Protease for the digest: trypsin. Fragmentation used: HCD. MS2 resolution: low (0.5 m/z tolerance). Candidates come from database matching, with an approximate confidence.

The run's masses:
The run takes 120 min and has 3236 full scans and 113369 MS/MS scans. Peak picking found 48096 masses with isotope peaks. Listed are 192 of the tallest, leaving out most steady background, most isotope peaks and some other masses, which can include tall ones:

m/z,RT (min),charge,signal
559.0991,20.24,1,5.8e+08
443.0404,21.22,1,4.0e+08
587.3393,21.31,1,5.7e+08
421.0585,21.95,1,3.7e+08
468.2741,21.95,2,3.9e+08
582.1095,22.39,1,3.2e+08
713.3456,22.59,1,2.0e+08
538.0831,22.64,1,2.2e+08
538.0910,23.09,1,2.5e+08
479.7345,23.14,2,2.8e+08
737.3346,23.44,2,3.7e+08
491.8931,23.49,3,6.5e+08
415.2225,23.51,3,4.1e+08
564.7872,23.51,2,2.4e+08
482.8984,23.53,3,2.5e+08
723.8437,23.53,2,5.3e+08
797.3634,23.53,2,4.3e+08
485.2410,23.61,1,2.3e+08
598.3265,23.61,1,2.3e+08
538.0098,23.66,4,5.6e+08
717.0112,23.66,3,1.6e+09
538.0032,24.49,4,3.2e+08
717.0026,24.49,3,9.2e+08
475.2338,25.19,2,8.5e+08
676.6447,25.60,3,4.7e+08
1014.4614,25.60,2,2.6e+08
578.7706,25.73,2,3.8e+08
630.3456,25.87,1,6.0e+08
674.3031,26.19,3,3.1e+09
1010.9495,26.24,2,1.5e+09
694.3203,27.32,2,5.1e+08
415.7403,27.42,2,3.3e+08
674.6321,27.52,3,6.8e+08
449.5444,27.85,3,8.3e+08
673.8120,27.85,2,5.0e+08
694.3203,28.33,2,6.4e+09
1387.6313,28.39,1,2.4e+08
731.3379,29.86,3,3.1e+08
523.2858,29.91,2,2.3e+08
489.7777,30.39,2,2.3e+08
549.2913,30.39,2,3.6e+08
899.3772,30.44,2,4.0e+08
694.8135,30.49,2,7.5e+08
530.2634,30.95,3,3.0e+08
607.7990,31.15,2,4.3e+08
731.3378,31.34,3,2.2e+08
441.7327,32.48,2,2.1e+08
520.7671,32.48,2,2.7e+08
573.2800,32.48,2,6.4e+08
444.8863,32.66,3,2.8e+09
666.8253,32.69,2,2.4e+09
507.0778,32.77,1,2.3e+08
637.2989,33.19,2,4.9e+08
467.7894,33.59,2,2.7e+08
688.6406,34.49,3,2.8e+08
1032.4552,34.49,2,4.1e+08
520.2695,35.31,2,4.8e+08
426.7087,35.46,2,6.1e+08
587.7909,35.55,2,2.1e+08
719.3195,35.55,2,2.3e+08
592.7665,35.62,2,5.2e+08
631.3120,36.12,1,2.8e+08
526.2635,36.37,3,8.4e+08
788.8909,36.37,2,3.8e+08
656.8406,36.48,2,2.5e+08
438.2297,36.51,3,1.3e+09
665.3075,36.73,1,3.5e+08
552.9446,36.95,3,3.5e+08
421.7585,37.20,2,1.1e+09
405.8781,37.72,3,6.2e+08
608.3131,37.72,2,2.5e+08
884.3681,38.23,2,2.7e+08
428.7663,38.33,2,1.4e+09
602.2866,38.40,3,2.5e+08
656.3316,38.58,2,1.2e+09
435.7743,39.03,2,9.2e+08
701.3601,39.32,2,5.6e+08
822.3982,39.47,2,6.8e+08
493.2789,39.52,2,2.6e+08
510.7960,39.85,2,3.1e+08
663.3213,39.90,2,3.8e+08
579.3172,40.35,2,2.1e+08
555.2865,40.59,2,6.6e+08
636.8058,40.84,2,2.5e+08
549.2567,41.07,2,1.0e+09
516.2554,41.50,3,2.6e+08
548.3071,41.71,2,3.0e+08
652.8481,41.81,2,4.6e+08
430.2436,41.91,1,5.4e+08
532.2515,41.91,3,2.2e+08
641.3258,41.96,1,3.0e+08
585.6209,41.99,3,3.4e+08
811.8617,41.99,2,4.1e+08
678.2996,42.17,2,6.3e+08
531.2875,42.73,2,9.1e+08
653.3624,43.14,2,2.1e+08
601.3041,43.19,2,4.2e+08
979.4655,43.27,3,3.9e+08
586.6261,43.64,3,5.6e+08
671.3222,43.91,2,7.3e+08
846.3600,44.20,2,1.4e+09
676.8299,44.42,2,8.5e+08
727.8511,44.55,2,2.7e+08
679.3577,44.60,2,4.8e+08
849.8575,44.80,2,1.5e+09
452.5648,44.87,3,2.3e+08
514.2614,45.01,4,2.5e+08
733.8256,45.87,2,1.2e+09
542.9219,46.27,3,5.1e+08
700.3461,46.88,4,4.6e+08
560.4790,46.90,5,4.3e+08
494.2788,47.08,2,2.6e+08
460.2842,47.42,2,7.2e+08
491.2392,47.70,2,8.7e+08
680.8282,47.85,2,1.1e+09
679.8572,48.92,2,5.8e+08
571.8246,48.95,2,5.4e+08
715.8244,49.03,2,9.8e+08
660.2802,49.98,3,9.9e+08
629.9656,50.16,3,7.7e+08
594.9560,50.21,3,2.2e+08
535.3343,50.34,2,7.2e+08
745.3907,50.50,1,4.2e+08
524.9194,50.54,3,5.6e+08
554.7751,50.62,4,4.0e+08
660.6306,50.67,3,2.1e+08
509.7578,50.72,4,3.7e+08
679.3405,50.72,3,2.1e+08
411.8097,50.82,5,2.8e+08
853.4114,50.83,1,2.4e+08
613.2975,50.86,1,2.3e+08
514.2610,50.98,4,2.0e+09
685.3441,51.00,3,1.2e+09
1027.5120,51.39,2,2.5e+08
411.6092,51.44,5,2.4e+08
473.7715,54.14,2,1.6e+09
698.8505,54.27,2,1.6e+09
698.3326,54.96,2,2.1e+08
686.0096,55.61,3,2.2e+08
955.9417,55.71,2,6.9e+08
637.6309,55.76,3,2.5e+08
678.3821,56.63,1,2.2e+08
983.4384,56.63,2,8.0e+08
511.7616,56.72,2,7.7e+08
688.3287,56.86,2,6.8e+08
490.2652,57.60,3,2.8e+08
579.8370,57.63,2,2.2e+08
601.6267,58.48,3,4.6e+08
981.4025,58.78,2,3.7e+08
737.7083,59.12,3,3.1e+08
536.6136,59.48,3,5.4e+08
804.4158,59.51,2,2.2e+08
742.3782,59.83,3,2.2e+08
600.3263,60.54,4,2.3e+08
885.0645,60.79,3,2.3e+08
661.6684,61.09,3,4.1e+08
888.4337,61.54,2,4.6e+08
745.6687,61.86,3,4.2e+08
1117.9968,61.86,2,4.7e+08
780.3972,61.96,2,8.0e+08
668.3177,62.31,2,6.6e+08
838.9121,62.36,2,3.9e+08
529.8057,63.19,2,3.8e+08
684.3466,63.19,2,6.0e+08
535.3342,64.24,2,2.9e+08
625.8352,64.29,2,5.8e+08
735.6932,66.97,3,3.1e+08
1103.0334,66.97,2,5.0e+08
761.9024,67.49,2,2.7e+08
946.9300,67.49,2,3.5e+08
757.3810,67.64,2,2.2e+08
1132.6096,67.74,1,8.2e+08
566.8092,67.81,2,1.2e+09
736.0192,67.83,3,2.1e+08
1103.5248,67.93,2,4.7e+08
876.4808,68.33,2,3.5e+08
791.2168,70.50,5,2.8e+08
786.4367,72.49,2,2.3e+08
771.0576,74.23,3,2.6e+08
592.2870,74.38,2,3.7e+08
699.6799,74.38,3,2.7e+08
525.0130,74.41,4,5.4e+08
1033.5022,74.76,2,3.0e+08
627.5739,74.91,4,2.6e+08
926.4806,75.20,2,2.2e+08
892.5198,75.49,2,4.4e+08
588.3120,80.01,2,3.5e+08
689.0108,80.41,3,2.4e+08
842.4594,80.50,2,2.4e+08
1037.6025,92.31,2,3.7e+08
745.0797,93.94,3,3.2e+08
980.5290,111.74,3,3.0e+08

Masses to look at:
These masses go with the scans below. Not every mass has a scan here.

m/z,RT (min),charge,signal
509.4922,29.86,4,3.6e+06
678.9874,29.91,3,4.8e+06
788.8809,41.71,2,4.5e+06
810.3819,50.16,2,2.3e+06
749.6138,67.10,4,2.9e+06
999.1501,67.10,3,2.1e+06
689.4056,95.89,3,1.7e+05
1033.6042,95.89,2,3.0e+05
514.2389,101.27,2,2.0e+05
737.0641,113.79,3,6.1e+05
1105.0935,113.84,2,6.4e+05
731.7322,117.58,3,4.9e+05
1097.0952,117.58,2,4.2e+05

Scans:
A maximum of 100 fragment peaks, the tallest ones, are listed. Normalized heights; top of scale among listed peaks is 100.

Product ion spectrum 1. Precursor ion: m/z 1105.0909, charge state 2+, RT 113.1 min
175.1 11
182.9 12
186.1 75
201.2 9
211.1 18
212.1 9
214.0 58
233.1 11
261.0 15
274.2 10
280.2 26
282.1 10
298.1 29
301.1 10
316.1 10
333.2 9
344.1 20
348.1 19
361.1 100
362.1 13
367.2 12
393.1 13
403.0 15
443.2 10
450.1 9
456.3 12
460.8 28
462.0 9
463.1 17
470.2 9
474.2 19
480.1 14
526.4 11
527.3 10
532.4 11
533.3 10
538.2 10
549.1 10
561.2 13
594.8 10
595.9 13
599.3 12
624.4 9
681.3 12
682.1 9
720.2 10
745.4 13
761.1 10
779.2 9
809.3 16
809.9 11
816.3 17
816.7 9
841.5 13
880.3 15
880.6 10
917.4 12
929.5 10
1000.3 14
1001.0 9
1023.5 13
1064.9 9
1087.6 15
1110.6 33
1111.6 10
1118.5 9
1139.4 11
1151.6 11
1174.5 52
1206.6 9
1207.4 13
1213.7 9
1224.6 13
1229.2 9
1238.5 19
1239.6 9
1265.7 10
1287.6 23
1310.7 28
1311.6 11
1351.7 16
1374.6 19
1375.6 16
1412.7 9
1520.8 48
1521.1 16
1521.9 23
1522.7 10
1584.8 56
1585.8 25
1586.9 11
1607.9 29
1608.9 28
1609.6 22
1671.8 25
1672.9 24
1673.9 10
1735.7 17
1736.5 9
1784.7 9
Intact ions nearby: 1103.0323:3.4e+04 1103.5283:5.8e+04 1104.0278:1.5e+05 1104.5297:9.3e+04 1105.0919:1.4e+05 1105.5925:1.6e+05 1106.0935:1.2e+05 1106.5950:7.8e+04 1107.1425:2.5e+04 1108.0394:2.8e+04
Annotated peaks: {"y(1)": 175.1, "a(2)": 186.1, "b(2)": 214.0, "a(3)": 333.2, "b(3)-17": 344.1, "b(3)": 361.1, "b(3) 13C": 362.1, "y(4)": 450.1, "b(4)-18": 456.3, "b(4)": 474.2, "b(5)": 561.2, "y(7)": 809.3, "b(8)-17": 841.5, "y(8)": 880.3, "y(11)": 1151.6, "y(12)": 1238.5, "y(12) 13C": 1239.6, "y(13)": 1351.7, "y(17)": 1735.7, "y(17) 13C": 1736.5}
Top candidate: NVFISPLSISSALAM[+15.9949]VLM[+15.9949]GAR [tentative, 50%]; alternatively NVFISPLSLSSALAM[+15.9949]VLM[+15.9949]GAR [tentative, 50%]

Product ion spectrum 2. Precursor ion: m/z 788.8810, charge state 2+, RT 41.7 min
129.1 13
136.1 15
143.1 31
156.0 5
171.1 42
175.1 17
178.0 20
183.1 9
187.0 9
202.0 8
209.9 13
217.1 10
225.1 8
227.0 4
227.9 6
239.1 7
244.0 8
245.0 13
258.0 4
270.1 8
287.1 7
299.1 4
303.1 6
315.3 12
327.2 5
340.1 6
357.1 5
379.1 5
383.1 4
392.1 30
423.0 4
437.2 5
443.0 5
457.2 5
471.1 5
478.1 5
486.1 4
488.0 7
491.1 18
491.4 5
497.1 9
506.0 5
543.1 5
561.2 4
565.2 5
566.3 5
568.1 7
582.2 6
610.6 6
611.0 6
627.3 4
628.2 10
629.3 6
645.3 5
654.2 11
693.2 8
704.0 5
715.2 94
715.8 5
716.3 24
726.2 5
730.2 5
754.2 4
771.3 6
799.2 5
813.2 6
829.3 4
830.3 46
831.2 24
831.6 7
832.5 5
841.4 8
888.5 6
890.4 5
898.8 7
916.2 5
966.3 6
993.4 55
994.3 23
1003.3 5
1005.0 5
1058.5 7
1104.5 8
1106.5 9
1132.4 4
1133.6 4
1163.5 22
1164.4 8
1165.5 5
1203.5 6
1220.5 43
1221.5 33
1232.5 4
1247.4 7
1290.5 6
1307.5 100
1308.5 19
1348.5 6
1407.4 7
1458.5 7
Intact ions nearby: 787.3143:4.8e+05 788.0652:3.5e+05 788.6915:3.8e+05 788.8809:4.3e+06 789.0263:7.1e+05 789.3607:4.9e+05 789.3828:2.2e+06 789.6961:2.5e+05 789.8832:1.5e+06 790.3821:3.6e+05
Annotated peaks: {"imm Y": 136.1, "a(2)": 143.1, "b(2)": 171.1, "y(1)": 175.1, "b(3)": 270.1, "b(4)": 357.1, "y(3)": 392.1, "y(4)": 491.1, "y(8)^2+": 497.1, "y(10)^2+": 582.2, "y(5)": 628.2, "y(12)^2+": 654.2, "y(6)": 715.2, "y(7)-17": 813.2, "y(7)": 830.3, "y(7) 13C": 831.2, "y(8)": 993.4, "y(8) 13C": 994.3, "a(11)": 1058.5, "y(9)": 1106.5, "y(10)": 1163.5, "y(10) 13C": 1164.4, "y(11)-17": 1203.5, "y(11)": 1220.5, "y(11) 13C": 1221.5, "y(12)-17": 1290.5, "y(12)": 1307.5, "y(12) 13C": 1308.5}
Top candidate: GLVSGGLYDSHVGC[+57.0215]R [confident, 99%]

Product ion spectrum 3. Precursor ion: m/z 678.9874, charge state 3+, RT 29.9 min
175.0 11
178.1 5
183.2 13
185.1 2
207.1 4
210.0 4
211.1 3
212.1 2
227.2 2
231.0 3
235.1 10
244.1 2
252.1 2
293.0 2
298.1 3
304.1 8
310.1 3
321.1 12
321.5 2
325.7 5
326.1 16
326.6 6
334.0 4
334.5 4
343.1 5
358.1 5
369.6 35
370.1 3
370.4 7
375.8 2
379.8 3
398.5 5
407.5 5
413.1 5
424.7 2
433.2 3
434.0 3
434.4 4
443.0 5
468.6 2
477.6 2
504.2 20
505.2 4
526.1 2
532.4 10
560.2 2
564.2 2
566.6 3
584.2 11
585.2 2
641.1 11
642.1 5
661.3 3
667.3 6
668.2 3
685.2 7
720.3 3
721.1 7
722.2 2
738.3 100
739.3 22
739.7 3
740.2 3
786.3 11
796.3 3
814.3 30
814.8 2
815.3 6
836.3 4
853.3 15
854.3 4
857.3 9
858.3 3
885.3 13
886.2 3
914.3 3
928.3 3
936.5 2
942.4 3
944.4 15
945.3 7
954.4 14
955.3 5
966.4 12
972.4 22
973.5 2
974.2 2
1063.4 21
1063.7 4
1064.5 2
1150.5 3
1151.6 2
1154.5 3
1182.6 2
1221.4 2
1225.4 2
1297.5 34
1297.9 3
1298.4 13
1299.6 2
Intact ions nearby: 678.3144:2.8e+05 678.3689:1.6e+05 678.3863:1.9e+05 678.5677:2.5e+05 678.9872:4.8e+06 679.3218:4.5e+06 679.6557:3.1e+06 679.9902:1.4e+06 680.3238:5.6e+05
Annotated peaks: {"y(1)": 175.0, "b(2)": 244.1, "y(2)": 304.1, "y(5)^2+": 321.1, "b(4)": 358.1, "y(6)^2+": 369.6, "y(3)": 433.2, "y(4)": 504.2, "y(4) 13C": 505.2, "y(9)^2+": 532.4, "b(6)": 584.2, "b(6) 13C": 585.2, "y(5)": 641.1, "y(5) 13C": 642.1, "b(7)": 685.2, "y(6)-18": 720.3, "y(6)": 738.3, "y(6) 13C": 739.3, "a(8)": 786.3, "b(8)-18": 796.3, "b(8)": 814.3, "y(7)": 853.3, "y(7) 13C": 854.3, "b(17)-18^2+": 857.3, "b(9)": 885.3, "b(9) 13C": 886.2, "b(10)-18": 954.4, "b(10)-18 13C": 955.3, "y(8)": 966.4, "b(10)": 972.4, "b(10) 13C": 973.5, "y(9)": 1063.4, "y(10)": 1150.5, "y(10) 13C": 1151.6, "b(12)": 1182.6, "b(13)": 1297.5}
Top candidate: SRGGPETEASPLDPHAEER [confident, 99%]

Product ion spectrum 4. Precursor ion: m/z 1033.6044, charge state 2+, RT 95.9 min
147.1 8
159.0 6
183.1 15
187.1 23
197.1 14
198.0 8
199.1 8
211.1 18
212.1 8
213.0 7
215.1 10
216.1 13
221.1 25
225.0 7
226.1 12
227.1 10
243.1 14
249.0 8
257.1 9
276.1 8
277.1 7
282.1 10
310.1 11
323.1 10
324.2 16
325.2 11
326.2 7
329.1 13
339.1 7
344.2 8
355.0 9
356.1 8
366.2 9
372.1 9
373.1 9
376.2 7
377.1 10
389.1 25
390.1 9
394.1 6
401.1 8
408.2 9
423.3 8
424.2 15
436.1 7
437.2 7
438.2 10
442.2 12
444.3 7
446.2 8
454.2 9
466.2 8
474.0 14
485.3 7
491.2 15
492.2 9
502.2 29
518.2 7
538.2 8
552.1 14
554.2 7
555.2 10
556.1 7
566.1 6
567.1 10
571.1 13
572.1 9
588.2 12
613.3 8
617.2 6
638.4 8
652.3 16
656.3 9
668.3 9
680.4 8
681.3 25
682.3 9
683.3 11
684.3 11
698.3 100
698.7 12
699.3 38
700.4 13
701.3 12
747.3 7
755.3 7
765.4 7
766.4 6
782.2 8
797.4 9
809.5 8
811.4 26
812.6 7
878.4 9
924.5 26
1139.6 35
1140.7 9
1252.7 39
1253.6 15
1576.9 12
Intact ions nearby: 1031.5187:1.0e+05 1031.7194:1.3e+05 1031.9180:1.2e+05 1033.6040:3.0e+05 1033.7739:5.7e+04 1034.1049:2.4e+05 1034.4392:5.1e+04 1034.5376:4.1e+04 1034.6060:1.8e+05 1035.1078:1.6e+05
Annotated peaks: {"y(1)": 147.1, "a(2)": 221.1, "b(2)": 249.0, "y(2)-18": 257.1, "y(3)-17": 372.1, "b(3)": 377.1, "y(3)": 389.1, "y(3) 13C": 390.1, "b(4)-17": 474.0, "y(4)-17": 485.3, "b(4)": 491.2, "y(4)": 502.2, "b(5)-17": 571.1, "b(5)": 588.2, "y(6)-18": 680.4, "y(6)-17": 681.3, "y(6)-17 13C": 682.3, "b(6)-18": 683.3, "b(6)-17": 684.3, "y(6)": 698.3, "b(6)": 701.3, "b(7)-17": 797.4, "y(7)": 811.4, "y(7) 13C": 812.6, "y(8)": 924.5, "y(10)": 1139.6, "y(10) 13C": 1140.7, "y(11)": 1252.7, "y(11) 13C": 1253.6}
Top candidate: TFQNPLIISQLLPVLNQK [confident, 99%]

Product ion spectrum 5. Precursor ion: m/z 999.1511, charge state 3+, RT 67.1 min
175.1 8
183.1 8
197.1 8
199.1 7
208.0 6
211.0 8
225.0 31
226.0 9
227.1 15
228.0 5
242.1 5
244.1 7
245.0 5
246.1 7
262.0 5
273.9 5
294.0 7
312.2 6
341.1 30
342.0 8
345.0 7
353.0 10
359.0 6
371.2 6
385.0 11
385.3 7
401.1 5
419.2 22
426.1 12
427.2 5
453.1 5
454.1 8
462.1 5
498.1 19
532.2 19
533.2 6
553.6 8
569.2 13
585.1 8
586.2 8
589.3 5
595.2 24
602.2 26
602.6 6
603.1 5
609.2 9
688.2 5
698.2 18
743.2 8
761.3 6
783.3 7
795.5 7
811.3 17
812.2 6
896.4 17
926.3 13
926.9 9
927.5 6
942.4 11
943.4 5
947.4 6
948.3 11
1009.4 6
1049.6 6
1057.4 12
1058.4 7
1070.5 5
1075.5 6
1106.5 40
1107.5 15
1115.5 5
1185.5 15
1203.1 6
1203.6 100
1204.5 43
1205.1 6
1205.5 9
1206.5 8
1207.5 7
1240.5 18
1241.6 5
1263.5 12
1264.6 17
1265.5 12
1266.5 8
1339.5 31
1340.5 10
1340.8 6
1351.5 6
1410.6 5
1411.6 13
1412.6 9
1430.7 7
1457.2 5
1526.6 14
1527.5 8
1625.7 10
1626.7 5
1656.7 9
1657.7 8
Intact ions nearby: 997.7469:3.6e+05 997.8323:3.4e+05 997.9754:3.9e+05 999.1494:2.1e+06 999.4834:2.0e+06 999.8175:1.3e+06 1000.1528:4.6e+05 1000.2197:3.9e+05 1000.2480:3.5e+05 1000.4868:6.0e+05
Annotated peaks: {"a(2)": 197.1, "b(2)": 225.0, "y(2)-18": 244.1, "y(2)": 262.0, "b(3)": 385.0, "y(4)": 462.1, "b(4)": 498.1, "b(5)": 569.2, "b(10)^2+": 585.1, "y(11)^2+": 602.2, "y(5)": 609.2, "b(6)": 698.2, "b(7)": 811.3, "b(7) 13C": 812.2, "y(8)": 896.4, "b(8)": 926.3, "y(9)": 1009.4, "y(10)": 1106.5, "y(10) 13C": 1107.5, "y(11)": 1203.6, "y(11) 13C": 1204.5, "y(22)-18^2+": 1205.1, "b(11)": 1240.5, "b(11) 13C": 1241.6, "b(12)": 1339.5, "b(12) 13C": 1340.5, "y(13)": 1430.7, "y(15)": 1656.7, "y(15) 13C": 1657.7}
Top candidate: SHC[+57.0215]IAEIDKDAVPENLPPLTADFAEDK [confident, 99%]

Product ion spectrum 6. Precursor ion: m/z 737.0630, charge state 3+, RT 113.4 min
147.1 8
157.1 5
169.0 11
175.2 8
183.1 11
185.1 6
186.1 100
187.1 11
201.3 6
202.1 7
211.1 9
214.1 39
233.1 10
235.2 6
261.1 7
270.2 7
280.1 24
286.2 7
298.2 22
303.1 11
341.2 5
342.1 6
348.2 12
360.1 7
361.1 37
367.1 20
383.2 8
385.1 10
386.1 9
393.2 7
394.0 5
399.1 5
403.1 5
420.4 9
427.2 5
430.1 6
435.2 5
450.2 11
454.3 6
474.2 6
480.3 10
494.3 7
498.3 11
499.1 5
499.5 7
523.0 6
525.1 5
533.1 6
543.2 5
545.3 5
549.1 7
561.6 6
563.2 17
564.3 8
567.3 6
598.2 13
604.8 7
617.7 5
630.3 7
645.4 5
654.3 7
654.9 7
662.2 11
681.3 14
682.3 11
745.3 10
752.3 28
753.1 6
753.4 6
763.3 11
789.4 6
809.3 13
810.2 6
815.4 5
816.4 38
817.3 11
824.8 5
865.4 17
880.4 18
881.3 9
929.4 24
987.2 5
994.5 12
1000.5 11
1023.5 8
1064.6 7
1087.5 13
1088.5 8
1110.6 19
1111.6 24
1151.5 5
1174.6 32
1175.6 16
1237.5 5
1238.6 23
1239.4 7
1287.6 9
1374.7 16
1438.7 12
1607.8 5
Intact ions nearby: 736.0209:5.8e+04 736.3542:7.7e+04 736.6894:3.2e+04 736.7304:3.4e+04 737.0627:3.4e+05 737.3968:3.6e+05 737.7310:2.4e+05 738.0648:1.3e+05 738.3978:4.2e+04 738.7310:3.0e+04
Annotated peaks: {"y(1)-18": 157.1, "y(1)": 175.2, "a(2)": 186.1, "b(2)": 214.1, "y(3)": 303.1, "b(3)": 361.1, "y(4)": 450.2, "b(4)": 474.2, "b(5)-18": 543.2, "y(5)-18": 545.3, "y(5)": 563.2, "y(5) 13C": 564.3, "a(6)": 630.3, "y(6)": 662.2, "y(7)": 809.3, "y(7) 13C": 810.2, "y(16)-18^2+ or y(16)-17^2+": 816.4, "y(16)^2+": 824.8, "y(8)": 880.4, "y(8) 13C": 881.3, "y(10)": 1064.6, "y(11)": 1151.5, "y(12)": 1238.6, "y(14)": 1438.7}
Top candidate: NVFISPLSISSALAM[+15.9949]VLM[+15.9949]GAR [tentative, 50%]; alternatively NVFISPLSLSSALAM[+15.9949]VLM[+15.9949]GAR [tentative, 50%]

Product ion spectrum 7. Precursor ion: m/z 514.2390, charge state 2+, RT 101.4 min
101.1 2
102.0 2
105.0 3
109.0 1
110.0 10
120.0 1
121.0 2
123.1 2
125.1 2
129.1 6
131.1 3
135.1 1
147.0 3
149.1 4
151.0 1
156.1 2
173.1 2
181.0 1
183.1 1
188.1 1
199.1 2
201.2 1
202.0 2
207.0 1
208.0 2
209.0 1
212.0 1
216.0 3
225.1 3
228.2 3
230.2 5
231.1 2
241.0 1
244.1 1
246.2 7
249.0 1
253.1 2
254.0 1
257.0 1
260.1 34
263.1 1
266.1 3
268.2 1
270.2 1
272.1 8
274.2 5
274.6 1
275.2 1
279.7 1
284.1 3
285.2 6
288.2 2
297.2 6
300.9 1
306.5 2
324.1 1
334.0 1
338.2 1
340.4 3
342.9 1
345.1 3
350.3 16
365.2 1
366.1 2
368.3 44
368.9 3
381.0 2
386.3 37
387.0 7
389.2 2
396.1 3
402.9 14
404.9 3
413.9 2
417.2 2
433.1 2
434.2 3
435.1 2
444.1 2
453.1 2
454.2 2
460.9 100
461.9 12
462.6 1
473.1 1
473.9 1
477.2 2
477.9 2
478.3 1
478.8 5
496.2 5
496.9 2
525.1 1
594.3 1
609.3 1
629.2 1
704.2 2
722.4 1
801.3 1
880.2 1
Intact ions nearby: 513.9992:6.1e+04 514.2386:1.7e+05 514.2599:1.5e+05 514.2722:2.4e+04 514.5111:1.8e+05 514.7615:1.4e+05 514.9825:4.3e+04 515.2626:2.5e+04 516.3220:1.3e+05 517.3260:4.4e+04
Annotated peaks: no ion series assigned
Top candidate: unidentified

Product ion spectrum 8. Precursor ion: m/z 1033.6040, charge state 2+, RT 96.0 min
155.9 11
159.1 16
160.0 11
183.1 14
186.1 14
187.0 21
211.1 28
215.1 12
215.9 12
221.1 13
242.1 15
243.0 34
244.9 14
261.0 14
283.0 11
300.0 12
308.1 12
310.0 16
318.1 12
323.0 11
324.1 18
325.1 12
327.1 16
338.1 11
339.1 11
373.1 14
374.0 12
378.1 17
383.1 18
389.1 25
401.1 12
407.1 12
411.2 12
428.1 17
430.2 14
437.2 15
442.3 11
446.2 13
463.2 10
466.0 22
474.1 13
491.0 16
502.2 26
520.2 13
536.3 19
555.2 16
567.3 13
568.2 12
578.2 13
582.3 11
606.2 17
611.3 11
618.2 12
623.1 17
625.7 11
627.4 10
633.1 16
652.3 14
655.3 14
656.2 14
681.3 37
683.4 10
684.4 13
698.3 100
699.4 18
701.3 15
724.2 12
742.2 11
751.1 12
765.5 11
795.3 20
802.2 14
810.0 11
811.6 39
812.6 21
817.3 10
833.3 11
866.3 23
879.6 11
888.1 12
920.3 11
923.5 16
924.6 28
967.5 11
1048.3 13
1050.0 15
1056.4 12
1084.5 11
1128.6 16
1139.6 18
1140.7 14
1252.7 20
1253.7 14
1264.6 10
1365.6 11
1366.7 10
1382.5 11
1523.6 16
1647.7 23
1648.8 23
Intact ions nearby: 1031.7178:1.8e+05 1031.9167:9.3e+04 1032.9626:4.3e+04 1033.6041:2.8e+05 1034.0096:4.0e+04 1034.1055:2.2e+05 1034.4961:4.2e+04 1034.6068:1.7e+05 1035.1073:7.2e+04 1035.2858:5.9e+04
Same precursor as scan 4 and at about the same time. The peaks in common include that scan's b(6), y(3), y(4), y(6), y(7), y(8), y(10) and y(11).
Annotated peaks: {"a(2)": 221.1, "y(3)": 389.1, "a(4)": 463.2, "b(4)-17": 474.1, "b(4)": 491.0, "y(4)": 502.2, "y(6)-17": 681.3, "y(12)^2+ or b(6)-18": 683.4, "b(6)-17": 684.4, "y(6)": 698.3, "y(6) 13C": 699.4, "b(6)": 701.3, "y(7)": 811.6, "y(7) 13C": 812.6, "y(8)": 924.6, "y(10)": 1139.6, "y(10) 13C": 1140.7, "y(11)": 1252.7, "y(11) 13C": 1253.7}
Top candidate: TFQNPLIISQLLPVLNQK [confident, 99%]

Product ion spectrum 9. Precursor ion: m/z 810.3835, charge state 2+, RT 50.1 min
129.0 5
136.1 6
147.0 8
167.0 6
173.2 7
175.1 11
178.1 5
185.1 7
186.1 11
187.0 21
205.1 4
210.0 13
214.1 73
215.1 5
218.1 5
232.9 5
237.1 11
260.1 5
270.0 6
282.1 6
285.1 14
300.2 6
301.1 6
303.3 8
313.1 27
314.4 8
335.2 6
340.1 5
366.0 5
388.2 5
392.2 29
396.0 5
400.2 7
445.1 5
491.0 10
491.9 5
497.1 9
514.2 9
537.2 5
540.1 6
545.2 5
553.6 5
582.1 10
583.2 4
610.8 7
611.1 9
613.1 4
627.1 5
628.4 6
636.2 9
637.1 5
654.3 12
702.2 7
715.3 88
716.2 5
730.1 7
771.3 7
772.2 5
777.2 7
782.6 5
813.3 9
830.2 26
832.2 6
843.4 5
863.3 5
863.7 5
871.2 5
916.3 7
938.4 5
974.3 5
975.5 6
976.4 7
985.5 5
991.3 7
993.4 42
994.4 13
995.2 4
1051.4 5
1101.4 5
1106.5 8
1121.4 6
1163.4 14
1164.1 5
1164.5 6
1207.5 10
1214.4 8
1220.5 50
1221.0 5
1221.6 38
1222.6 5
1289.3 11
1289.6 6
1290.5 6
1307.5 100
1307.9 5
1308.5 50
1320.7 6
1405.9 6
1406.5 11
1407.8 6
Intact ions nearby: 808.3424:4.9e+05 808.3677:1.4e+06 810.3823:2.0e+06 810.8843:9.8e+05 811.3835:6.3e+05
Against scan 2, the neutral mass is about 43.01 Da heavier. Recurring here: that scan's y(7), y(8), y(9), y(10), y(10)^2+, y(11), y(12) and y(12)^2+. Moved by the same mass: that scan's b(2) to 214.1, b(3) to 313.1, b(4) to 400.2.
Annotated peaks: {"imm Y": 136.1, "y(1)": 175.1, "a(2)": 186.1, "b(2)": 214.1, "a(3)": 285.1, "b(3)": 313.1, "y(2)": 335.2, "y(3)": 392.2, "b(4)": 400.2, "y(4)": 491.0, "y(8)^2+ or b(6)-17": 497.1, "b(6)": 514.2, "y(10)^2+": 582.1, "y(11)^2+": 610.8, "y(5)": 628.4, "y(12)^2+": 654.3, "y(6)": 715.3, "y(6) 13C": 716.2, "y(7)-17": 813.3, "y(7)": 830.2, "b(10)-18": 974.3, "y(8)-17": 976.4, "y(8)": 993.4, "y(8) 13C": 994.4, "y(9)": 1106.5, "y(10)": 1163.4, "y(11)": 1220.5, "y(12)": 1307.5, "y(13)": 1406.5}
Top candidate: [+43.0058]-GLVSGGLYDSHVGC[+57.0215]R [fairly confident, 85%]

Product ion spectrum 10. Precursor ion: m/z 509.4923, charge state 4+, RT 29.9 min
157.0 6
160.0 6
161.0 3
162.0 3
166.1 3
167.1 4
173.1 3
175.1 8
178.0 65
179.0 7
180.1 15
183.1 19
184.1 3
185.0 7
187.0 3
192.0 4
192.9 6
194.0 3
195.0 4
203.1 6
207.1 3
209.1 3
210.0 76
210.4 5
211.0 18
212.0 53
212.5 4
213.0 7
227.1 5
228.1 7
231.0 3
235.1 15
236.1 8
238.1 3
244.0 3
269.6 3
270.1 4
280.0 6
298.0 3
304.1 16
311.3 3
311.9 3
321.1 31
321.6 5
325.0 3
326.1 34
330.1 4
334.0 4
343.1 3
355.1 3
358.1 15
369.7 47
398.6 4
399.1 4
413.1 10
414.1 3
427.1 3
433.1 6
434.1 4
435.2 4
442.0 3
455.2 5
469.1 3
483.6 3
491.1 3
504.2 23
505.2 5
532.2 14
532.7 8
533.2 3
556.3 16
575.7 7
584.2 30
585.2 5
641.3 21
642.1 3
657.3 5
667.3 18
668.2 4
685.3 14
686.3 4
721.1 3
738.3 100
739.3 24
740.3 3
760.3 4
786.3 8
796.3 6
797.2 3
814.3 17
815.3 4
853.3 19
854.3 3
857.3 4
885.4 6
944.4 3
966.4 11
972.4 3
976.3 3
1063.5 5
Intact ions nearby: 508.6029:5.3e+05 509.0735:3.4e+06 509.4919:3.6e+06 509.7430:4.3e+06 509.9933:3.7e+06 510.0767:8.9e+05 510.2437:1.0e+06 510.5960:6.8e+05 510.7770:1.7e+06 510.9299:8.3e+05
Same neutral mass as scan 3, at another charge and at about the same time. Shared peaks include scan 3's y(5), y(5)^2+, y(6), y(6)^2+, y(7), y(8), y(9) and y(9)^2+.
Annotated peaks: {"y(1)-18": 157.0, "y(1)": 175.1, "b(4)^2+": 180.1, "b(2)-17": 227.1, "b(2)": 244.0, "y(2)": 304.1, "y(5)^2+": 321.1, "b(4)": 358.1, "y(6)^2+": 369.7, "y(3)": 433.1, "b(5)": 455.2, "y(4)": 504.2, "y(4) 13C": 505.2, "y(9)^2+": 532.2, "a(6)": 556.3, "b(6)": 584.2, "b(6) 13C": 585.2, "y(5)": 641.3, "y(5) 13C": 642.1, "b(7)": 685.3, "b(7) 13C": 686.3, "y(6)": 738.3, "y(6) 13C": 739.3, "a(8)": 786.3, "b(8)-18": 796.3, "b(8)-18 13C": 797.2, "b(8)": 814.3, "b(8) 13C": 815.3, "y(7)": 853.3, "y(7) 13C": 854.3, "b(9)": 885.4, "y(8)": 966.4, "b(10)": 972.4, "y(9)": 1063.5}
Top candidate: SRGGPETEASPLDPHAEER [confident, 99%]

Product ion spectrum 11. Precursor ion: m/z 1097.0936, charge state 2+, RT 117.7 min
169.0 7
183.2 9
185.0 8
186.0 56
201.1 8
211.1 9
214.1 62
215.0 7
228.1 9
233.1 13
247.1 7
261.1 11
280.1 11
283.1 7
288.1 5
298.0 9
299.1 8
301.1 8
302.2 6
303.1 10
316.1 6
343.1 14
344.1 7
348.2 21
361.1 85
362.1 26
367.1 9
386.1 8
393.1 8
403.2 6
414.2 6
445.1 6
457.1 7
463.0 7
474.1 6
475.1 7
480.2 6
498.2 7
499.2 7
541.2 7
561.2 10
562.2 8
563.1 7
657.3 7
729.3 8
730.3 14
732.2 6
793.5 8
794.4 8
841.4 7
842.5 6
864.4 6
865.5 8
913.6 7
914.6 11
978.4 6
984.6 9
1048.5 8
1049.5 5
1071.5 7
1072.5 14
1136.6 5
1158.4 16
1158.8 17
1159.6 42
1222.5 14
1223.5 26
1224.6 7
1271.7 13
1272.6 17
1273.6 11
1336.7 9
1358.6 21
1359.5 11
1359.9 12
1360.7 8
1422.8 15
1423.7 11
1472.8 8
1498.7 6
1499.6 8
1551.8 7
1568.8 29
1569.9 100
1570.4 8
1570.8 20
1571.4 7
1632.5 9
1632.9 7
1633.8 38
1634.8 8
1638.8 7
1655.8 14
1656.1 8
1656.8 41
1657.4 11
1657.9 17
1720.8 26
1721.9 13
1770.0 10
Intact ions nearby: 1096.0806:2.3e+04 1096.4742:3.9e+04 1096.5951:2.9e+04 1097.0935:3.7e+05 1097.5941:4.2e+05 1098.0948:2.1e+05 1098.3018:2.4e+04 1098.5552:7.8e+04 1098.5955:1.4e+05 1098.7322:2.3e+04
Annotated peaks: {"a(2)": 186.0, "b(2)": 214.1, "y(2)-18": 228.1, "y(3)": 303.1, "b(3)-18": 343.1, "b(3)": 361.1, "b(3) 13C": 362.1, "b(4)-17": 457.1, "b(4)": 474.1, "b(5)": 561.2, "y(7)": 793.5, "b(8)-17": 841.4, "y(8)": 864.4, "y(10)": 1048.5, "y(10) 13C": 1049.5, "y(12)": 1222.5, "y(14)": 1422.8, "y(14) 13C": 1423.7, "y(16)": 1632.9}
Top candidate: NVFISPLSISSALAMVLM[+15.9949]GAR [tentative, 45%]; alternatively NVFISPLSLSSALAMVLM[+15.9949]GAR [tentative, 45%]; alternatively NVFISPLSISSALAM[+15.9949]VLMGAR [doubtful, 10%]

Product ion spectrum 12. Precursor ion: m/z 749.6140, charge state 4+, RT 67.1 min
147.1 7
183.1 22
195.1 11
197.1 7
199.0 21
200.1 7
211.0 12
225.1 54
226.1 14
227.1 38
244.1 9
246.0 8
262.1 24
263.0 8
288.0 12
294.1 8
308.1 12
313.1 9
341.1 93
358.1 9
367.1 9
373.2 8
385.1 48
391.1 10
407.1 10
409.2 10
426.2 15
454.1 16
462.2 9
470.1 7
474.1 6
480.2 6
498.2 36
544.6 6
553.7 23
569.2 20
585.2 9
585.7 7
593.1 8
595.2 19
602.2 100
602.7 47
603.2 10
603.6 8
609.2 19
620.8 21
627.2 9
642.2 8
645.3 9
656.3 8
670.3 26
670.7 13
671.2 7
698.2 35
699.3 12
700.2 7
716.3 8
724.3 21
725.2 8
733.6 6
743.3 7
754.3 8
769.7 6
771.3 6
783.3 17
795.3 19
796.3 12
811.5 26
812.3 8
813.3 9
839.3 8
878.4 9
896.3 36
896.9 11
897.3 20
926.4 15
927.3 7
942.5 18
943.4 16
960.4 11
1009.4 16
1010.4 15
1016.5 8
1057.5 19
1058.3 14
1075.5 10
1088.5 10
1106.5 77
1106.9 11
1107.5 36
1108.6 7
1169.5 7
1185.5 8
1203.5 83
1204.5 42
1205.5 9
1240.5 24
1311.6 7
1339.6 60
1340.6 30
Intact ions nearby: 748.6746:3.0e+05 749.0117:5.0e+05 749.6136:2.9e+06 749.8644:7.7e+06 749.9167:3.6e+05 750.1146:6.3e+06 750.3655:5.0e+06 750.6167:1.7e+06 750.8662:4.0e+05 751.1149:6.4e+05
The same neutral mass as scan 5, at another charge and at about the same time. Recurring here: that scan's y(2), y(4), y(5), y(8), y(9), y(10), y(11) and y(11)^2+.
Annotated peaks: {"y(1)": 147.1, "a(2)": 197.1, "b(2)": 225.1, "y(2)-18": 244.1, "y(2)": 262.1, "b(3)-18": 367.1, "b(3)": 385.1, "y(3)": 391.1, "y(4)": 462.2, "a(4)": 470.1, "b(4)-18": 480.2, "b(4)": 498.2, "y(10)^2+": 553.7, "b(5)": 569.2, "b(10)^2+": 585.2, "y(11)^2+": 602.2, "y(5)": 609.2, "b(11)^2+": 620.8, "b(12)^2+ or a(6)": 670.3, "b(6)": 698.2, "b(6) 13C": 699.3, "y(13)^2+": 716.3, "y(6)": 724.3, "y(6) 13C": 725.2, "y(14)-18^2+": 771.3, "b(14)^2+ or a(7)": 783.3, "y(7)": 795.3, "y(7) 13C": 796.3, "b(7)": 811.5, "b(7) 13C": 812.3, "y(16)^2+ or y(8)-18": 878.4, "y(8)": 896.3, "b(16)^2+": 896.9, "b(8)": 926.4, "b(8) 13C": 927.3, "y(9)": 1009.4, "y(10)-18": 1088.5, "y(10)": 1106.5, "b(10)": 1169.5, "y(11)": 1203.5, "y(11) 13C": 1204.5, "b(11)": 1240.5, "a(12)": 1311.6, "b(12)": 1339.6, "b(12) 13C": 1340.6}
Top candidate: SHC[+57.0215]IAEIDKDAVPENLPPLTADFAEDK [confident, 99%]

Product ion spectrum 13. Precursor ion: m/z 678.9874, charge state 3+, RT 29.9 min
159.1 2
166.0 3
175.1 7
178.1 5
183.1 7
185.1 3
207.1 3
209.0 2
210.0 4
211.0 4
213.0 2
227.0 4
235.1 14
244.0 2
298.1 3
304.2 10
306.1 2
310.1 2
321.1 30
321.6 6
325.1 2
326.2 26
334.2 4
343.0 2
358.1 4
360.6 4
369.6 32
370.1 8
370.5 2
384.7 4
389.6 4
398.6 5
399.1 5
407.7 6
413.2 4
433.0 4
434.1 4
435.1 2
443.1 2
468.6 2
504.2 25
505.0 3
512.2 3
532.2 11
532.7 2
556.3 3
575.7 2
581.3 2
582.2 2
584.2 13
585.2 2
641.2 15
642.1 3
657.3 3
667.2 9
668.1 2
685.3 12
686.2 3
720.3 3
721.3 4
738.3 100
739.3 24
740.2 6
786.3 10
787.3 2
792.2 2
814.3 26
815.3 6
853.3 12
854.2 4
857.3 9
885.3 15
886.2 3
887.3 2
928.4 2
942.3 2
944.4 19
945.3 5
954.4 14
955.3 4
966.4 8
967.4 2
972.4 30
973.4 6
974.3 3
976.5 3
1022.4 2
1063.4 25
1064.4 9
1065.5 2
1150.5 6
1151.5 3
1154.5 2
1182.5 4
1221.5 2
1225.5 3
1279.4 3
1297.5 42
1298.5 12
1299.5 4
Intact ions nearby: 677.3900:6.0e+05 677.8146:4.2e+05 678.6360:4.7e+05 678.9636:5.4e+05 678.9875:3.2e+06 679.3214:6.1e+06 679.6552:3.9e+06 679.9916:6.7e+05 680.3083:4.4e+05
Same precursor as scan 3 and at about the same time. The peaks in common include that scan's y(5)^2+, y(6), y(6)^2+, y(7), y(8), y(9), y(9)^2+ and y(10).
Annotated peaks: {"y(1)": 175.1, "b(2)-17": 227.0, "y(2)": 304.2, "y(5)^2+": 321.1, "b(4)": 358.1, "y(6)^2+": 369.6, "b(9)^2+": 443.1, "y(4)": 504.2, "y(4) 13C": 505.0, "y(9)^2+": 532.2, "y(10)^2+": 575.7, "b(6)": 584.2, "b(6) 13C": 585.2, "y(5)": 641.2, "y(5) 13C": 642.1, "b(7)": 685.3, "b(7) 13C": 686.2, "y(6)-18": 720.3, "y(6)-17": 721.3, "y(6)": 738.3, "y(6) 13C": 739.3, "a(8)": 786.3, "b(8)": 814.3, "b(8) 13C": 815.3, "y(7)": 853.3, "y(7) 13C": 854.2, "b(17)-18^2+ or a(9)": 857.3, "b(9)": 885.3, "b(9) 13C": 886.2, "a(10)": 944.4, "b(10)-18": 954.4, "y(8)": 966.4, "y(8) 13C": 967.4, "b(10)": 972.4, "b(10) 13C": 973.4, "y(9)": 1063.4, "y(9) 13C": 1064.4, "y(10)": 1150.5, "y(10) 13C": 1151.5, "b(12)": 1182.5, "y(11)": 1221.5, "b(13)": 1297.5, "b(13) 13C": 1298.5}
Top candidate: SRGGPETEASPLDPHAEER [confident, 99%]

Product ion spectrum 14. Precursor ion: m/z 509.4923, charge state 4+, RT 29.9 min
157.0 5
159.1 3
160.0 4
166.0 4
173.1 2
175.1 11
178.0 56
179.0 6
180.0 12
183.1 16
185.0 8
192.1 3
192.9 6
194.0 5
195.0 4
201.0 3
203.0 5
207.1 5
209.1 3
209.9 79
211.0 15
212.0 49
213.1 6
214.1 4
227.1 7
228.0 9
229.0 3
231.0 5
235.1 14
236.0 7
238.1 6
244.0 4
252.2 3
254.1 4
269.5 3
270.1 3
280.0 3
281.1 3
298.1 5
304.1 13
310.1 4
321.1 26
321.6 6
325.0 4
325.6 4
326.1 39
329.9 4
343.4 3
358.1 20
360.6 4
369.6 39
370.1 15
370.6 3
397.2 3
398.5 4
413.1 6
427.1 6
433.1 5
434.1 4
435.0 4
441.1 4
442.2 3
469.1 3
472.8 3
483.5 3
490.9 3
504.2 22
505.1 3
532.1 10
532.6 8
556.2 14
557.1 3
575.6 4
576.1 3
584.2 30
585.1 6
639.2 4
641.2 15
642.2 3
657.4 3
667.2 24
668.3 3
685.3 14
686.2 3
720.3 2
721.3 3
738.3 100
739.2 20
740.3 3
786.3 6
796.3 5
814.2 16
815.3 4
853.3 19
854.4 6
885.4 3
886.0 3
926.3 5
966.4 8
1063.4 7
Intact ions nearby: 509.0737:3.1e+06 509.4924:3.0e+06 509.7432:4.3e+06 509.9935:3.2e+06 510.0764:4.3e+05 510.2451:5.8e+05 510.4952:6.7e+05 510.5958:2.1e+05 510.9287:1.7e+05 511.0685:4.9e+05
Same precursor as scan 10 and at about the same time. Recurring here: scan 10's y(5), y(5)^2+, y(6), y(6)^2+, y(7), y(8), y(9) and y(9)^2+.
Annotated peaks: {"y(1)": 175.1, "b(4)^2+": 180.0, "b(2)-17": 227.1, "b(5)^2+": 228.0, "b(2)": 244.0, "y(2)": 304.1, "y(5)^2+": 321.1, "b(4)": 358.1, "y(6)^2+": 369.6, "y(3)": 433.1, "y(4)": 504.2, "y(4) 13C": 505.1, "y(9)^2+": 532.1, "a(6)": 556.2, "b(6)": 584.2, "b(6) 13C": 585.1, "y(5)": 641.2, "y(5) 13C": 642.2, "b(7)": 685.3, "b(7) 13C": 686.2, "y(6)": 738.3, "y(6) 13C": 739.2, "b(8)-18": 796.3, "b(8)": 814.2, "b(8) 13C": 815.3, "y(7)": 853.3, "y(7) 13C": 854.4, "b(9)": 885.4, "y(8)": 966.4, "y(9)": 1063.4}
Top candidate: SRGGPETEASPLDPHAEER [confident, 99%]

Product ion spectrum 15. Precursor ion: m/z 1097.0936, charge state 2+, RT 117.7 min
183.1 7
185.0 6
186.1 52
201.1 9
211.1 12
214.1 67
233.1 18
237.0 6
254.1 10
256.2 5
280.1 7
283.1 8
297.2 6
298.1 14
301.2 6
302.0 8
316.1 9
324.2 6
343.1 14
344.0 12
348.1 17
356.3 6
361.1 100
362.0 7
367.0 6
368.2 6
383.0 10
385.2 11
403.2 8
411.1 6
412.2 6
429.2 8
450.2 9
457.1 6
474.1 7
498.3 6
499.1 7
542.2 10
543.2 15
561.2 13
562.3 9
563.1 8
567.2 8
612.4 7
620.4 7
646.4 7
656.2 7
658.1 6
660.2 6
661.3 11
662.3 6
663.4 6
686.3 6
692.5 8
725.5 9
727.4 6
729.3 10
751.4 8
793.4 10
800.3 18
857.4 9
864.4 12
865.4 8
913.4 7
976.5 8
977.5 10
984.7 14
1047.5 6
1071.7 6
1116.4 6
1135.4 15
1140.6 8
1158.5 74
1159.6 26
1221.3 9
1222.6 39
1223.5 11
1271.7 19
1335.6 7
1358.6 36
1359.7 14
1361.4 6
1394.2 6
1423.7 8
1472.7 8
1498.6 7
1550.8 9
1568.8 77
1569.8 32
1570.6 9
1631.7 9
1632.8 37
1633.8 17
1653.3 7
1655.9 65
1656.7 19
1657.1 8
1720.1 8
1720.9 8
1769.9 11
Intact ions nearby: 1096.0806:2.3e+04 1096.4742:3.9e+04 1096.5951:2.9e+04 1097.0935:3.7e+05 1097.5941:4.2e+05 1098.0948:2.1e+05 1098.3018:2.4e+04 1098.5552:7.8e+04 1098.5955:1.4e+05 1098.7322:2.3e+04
Annotated peaks: {"a(2)": 186.1, "b(2)": 214.1, "b(3)-18": 343.1, "b(3)": 361.1, "b(3) 13C": 362.0, "y(4)": 450.2, "b(4)-17": 457.1, "b(4)": 474.1, "b(5)-18": 543.2, "b(5)": 561.2, "b(6)": 658.1, "y(6)": 662.3, "y(7)": 793.4, "y(8)": 864.4, "y(8) 13C": 865.4, "y(9)": 977.5, "y(11)": 1135.4, "y(12)": 1222.6, "y(12) 13C": 1223.5, "y(13)": 1335.6, "y(16)": 1632.8, "y(16) 13C": 1633.8}
Top candidate: NVFISPLSISSALAMVLM[+15.9949]GAR [tentative, 50%]; alternatively NVFISPLSLSSALAMVLM[+15.9949]GAR [tentative, 50%]

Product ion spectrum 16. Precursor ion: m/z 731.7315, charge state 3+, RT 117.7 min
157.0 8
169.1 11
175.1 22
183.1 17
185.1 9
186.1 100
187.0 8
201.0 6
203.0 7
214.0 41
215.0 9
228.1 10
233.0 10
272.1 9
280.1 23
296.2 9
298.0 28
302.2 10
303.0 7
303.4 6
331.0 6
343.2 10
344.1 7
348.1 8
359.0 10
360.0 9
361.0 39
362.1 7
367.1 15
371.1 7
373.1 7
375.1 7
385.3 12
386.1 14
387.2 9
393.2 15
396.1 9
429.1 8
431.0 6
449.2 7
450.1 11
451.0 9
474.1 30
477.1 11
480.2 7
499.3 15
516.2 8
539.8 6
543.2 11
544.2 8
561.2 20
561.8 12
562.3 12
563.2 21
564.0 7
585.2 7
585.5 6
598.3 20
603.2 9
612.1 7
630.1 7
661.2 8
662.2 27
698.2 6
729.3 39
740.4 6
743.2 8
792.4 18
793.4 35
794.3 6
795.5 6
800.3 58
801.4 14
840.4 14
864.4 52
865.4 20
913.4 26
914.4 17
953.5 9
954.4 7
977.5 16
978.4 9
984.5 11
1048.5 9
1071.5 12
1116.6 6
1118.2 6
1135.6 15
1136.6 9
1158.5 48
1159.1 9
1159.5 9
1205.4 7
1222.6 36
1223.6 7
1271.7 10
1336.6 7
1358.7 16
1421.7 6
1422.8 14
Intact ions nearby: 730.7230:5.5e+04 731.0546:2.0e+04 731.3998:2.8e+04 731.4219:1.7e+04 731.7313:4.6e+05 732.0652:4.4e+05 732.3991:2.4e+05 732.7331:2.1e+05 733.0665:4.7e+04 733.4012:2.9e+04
Annotated peaks: {"y(1)-18": 157.0, "y(1)": 175.1, "a(2)": 186.1, "b(2)": 214.0, "y(2)-18": 228.1, "b(3)-18": 343.2, "b(3)": 361.0, "b(3) 13C": 362.1, "y(4)": 450.1, "b(4)": 474.1, "b(5)-18": 543.2, "b(5)": 561.2, "y(5)": 563.2, "y(5) 13C": 564.0, "y(6)": 662.2, "y(7)": 793.4, "y(7) 13C": 794.3, "b(8)-18": 840.4, "y(8)": 864.4, "y(8) 13C": 865.4, "b(9)-18": 953.5, "b(9)-18 13C": 954.4, "y(9)": 977.5, "y(9) 13C": 978.4, "y(10)": 1048.5, "y(11)": 1135.6, "y(11) 13C": 1136.6, "y(12)": 1222.6, "y(12) 13C": 1223.6, "y(14)": 1422.8}
Top candidate: NVFISPLSISSALAMVLM[+15.9949]GAR [tentative, 50%]; alternatively NVFISPLSLSSALAMVLM[+15.9949]GAR [tentative, 50%]

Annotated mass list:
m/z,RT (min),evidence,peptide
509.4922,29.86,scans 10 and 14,SRGGPETEASPLDPHAEER
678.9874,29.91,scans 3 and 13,SRGGPETEASPLDPHAEER
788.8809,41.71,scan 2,GLVSGGLYDSHVGC[+57.0215]R
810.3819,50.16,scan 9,[+43.0058]-GLVSGGLYDSHVGC[+57.0215]R
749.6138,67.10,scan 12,SHC[+57.0215]IAEIDKDAVPENLPPLTADFAEDK
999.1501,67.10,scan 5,SHC[+57.0215]IAEIDKDAVPENLPPLTADFAEDK
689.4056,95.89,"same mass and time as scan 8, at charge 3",TFQNPLIISQLLPVLNQK
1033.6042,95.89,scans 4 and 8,TFQNPLIISQLLPVLNQK
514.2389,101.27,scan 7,no label
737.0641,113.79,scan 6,NVFISPLSISSALAM[+15.9949]VLM[+15.9949]GAR (I or L uncertain)
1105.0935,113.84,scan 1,NVFISPLSISSALAM[+15.9949]VLM[+15.9949]GAR (I or L uncertain)
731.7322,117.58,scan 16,NVFISPLSISSALAMVLM[+15.9949]GAR (I or L uncertain)
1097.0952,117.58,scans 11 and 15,NVFISPLSISSALAMVLM[+15.9949]GAR (I or L uncertain)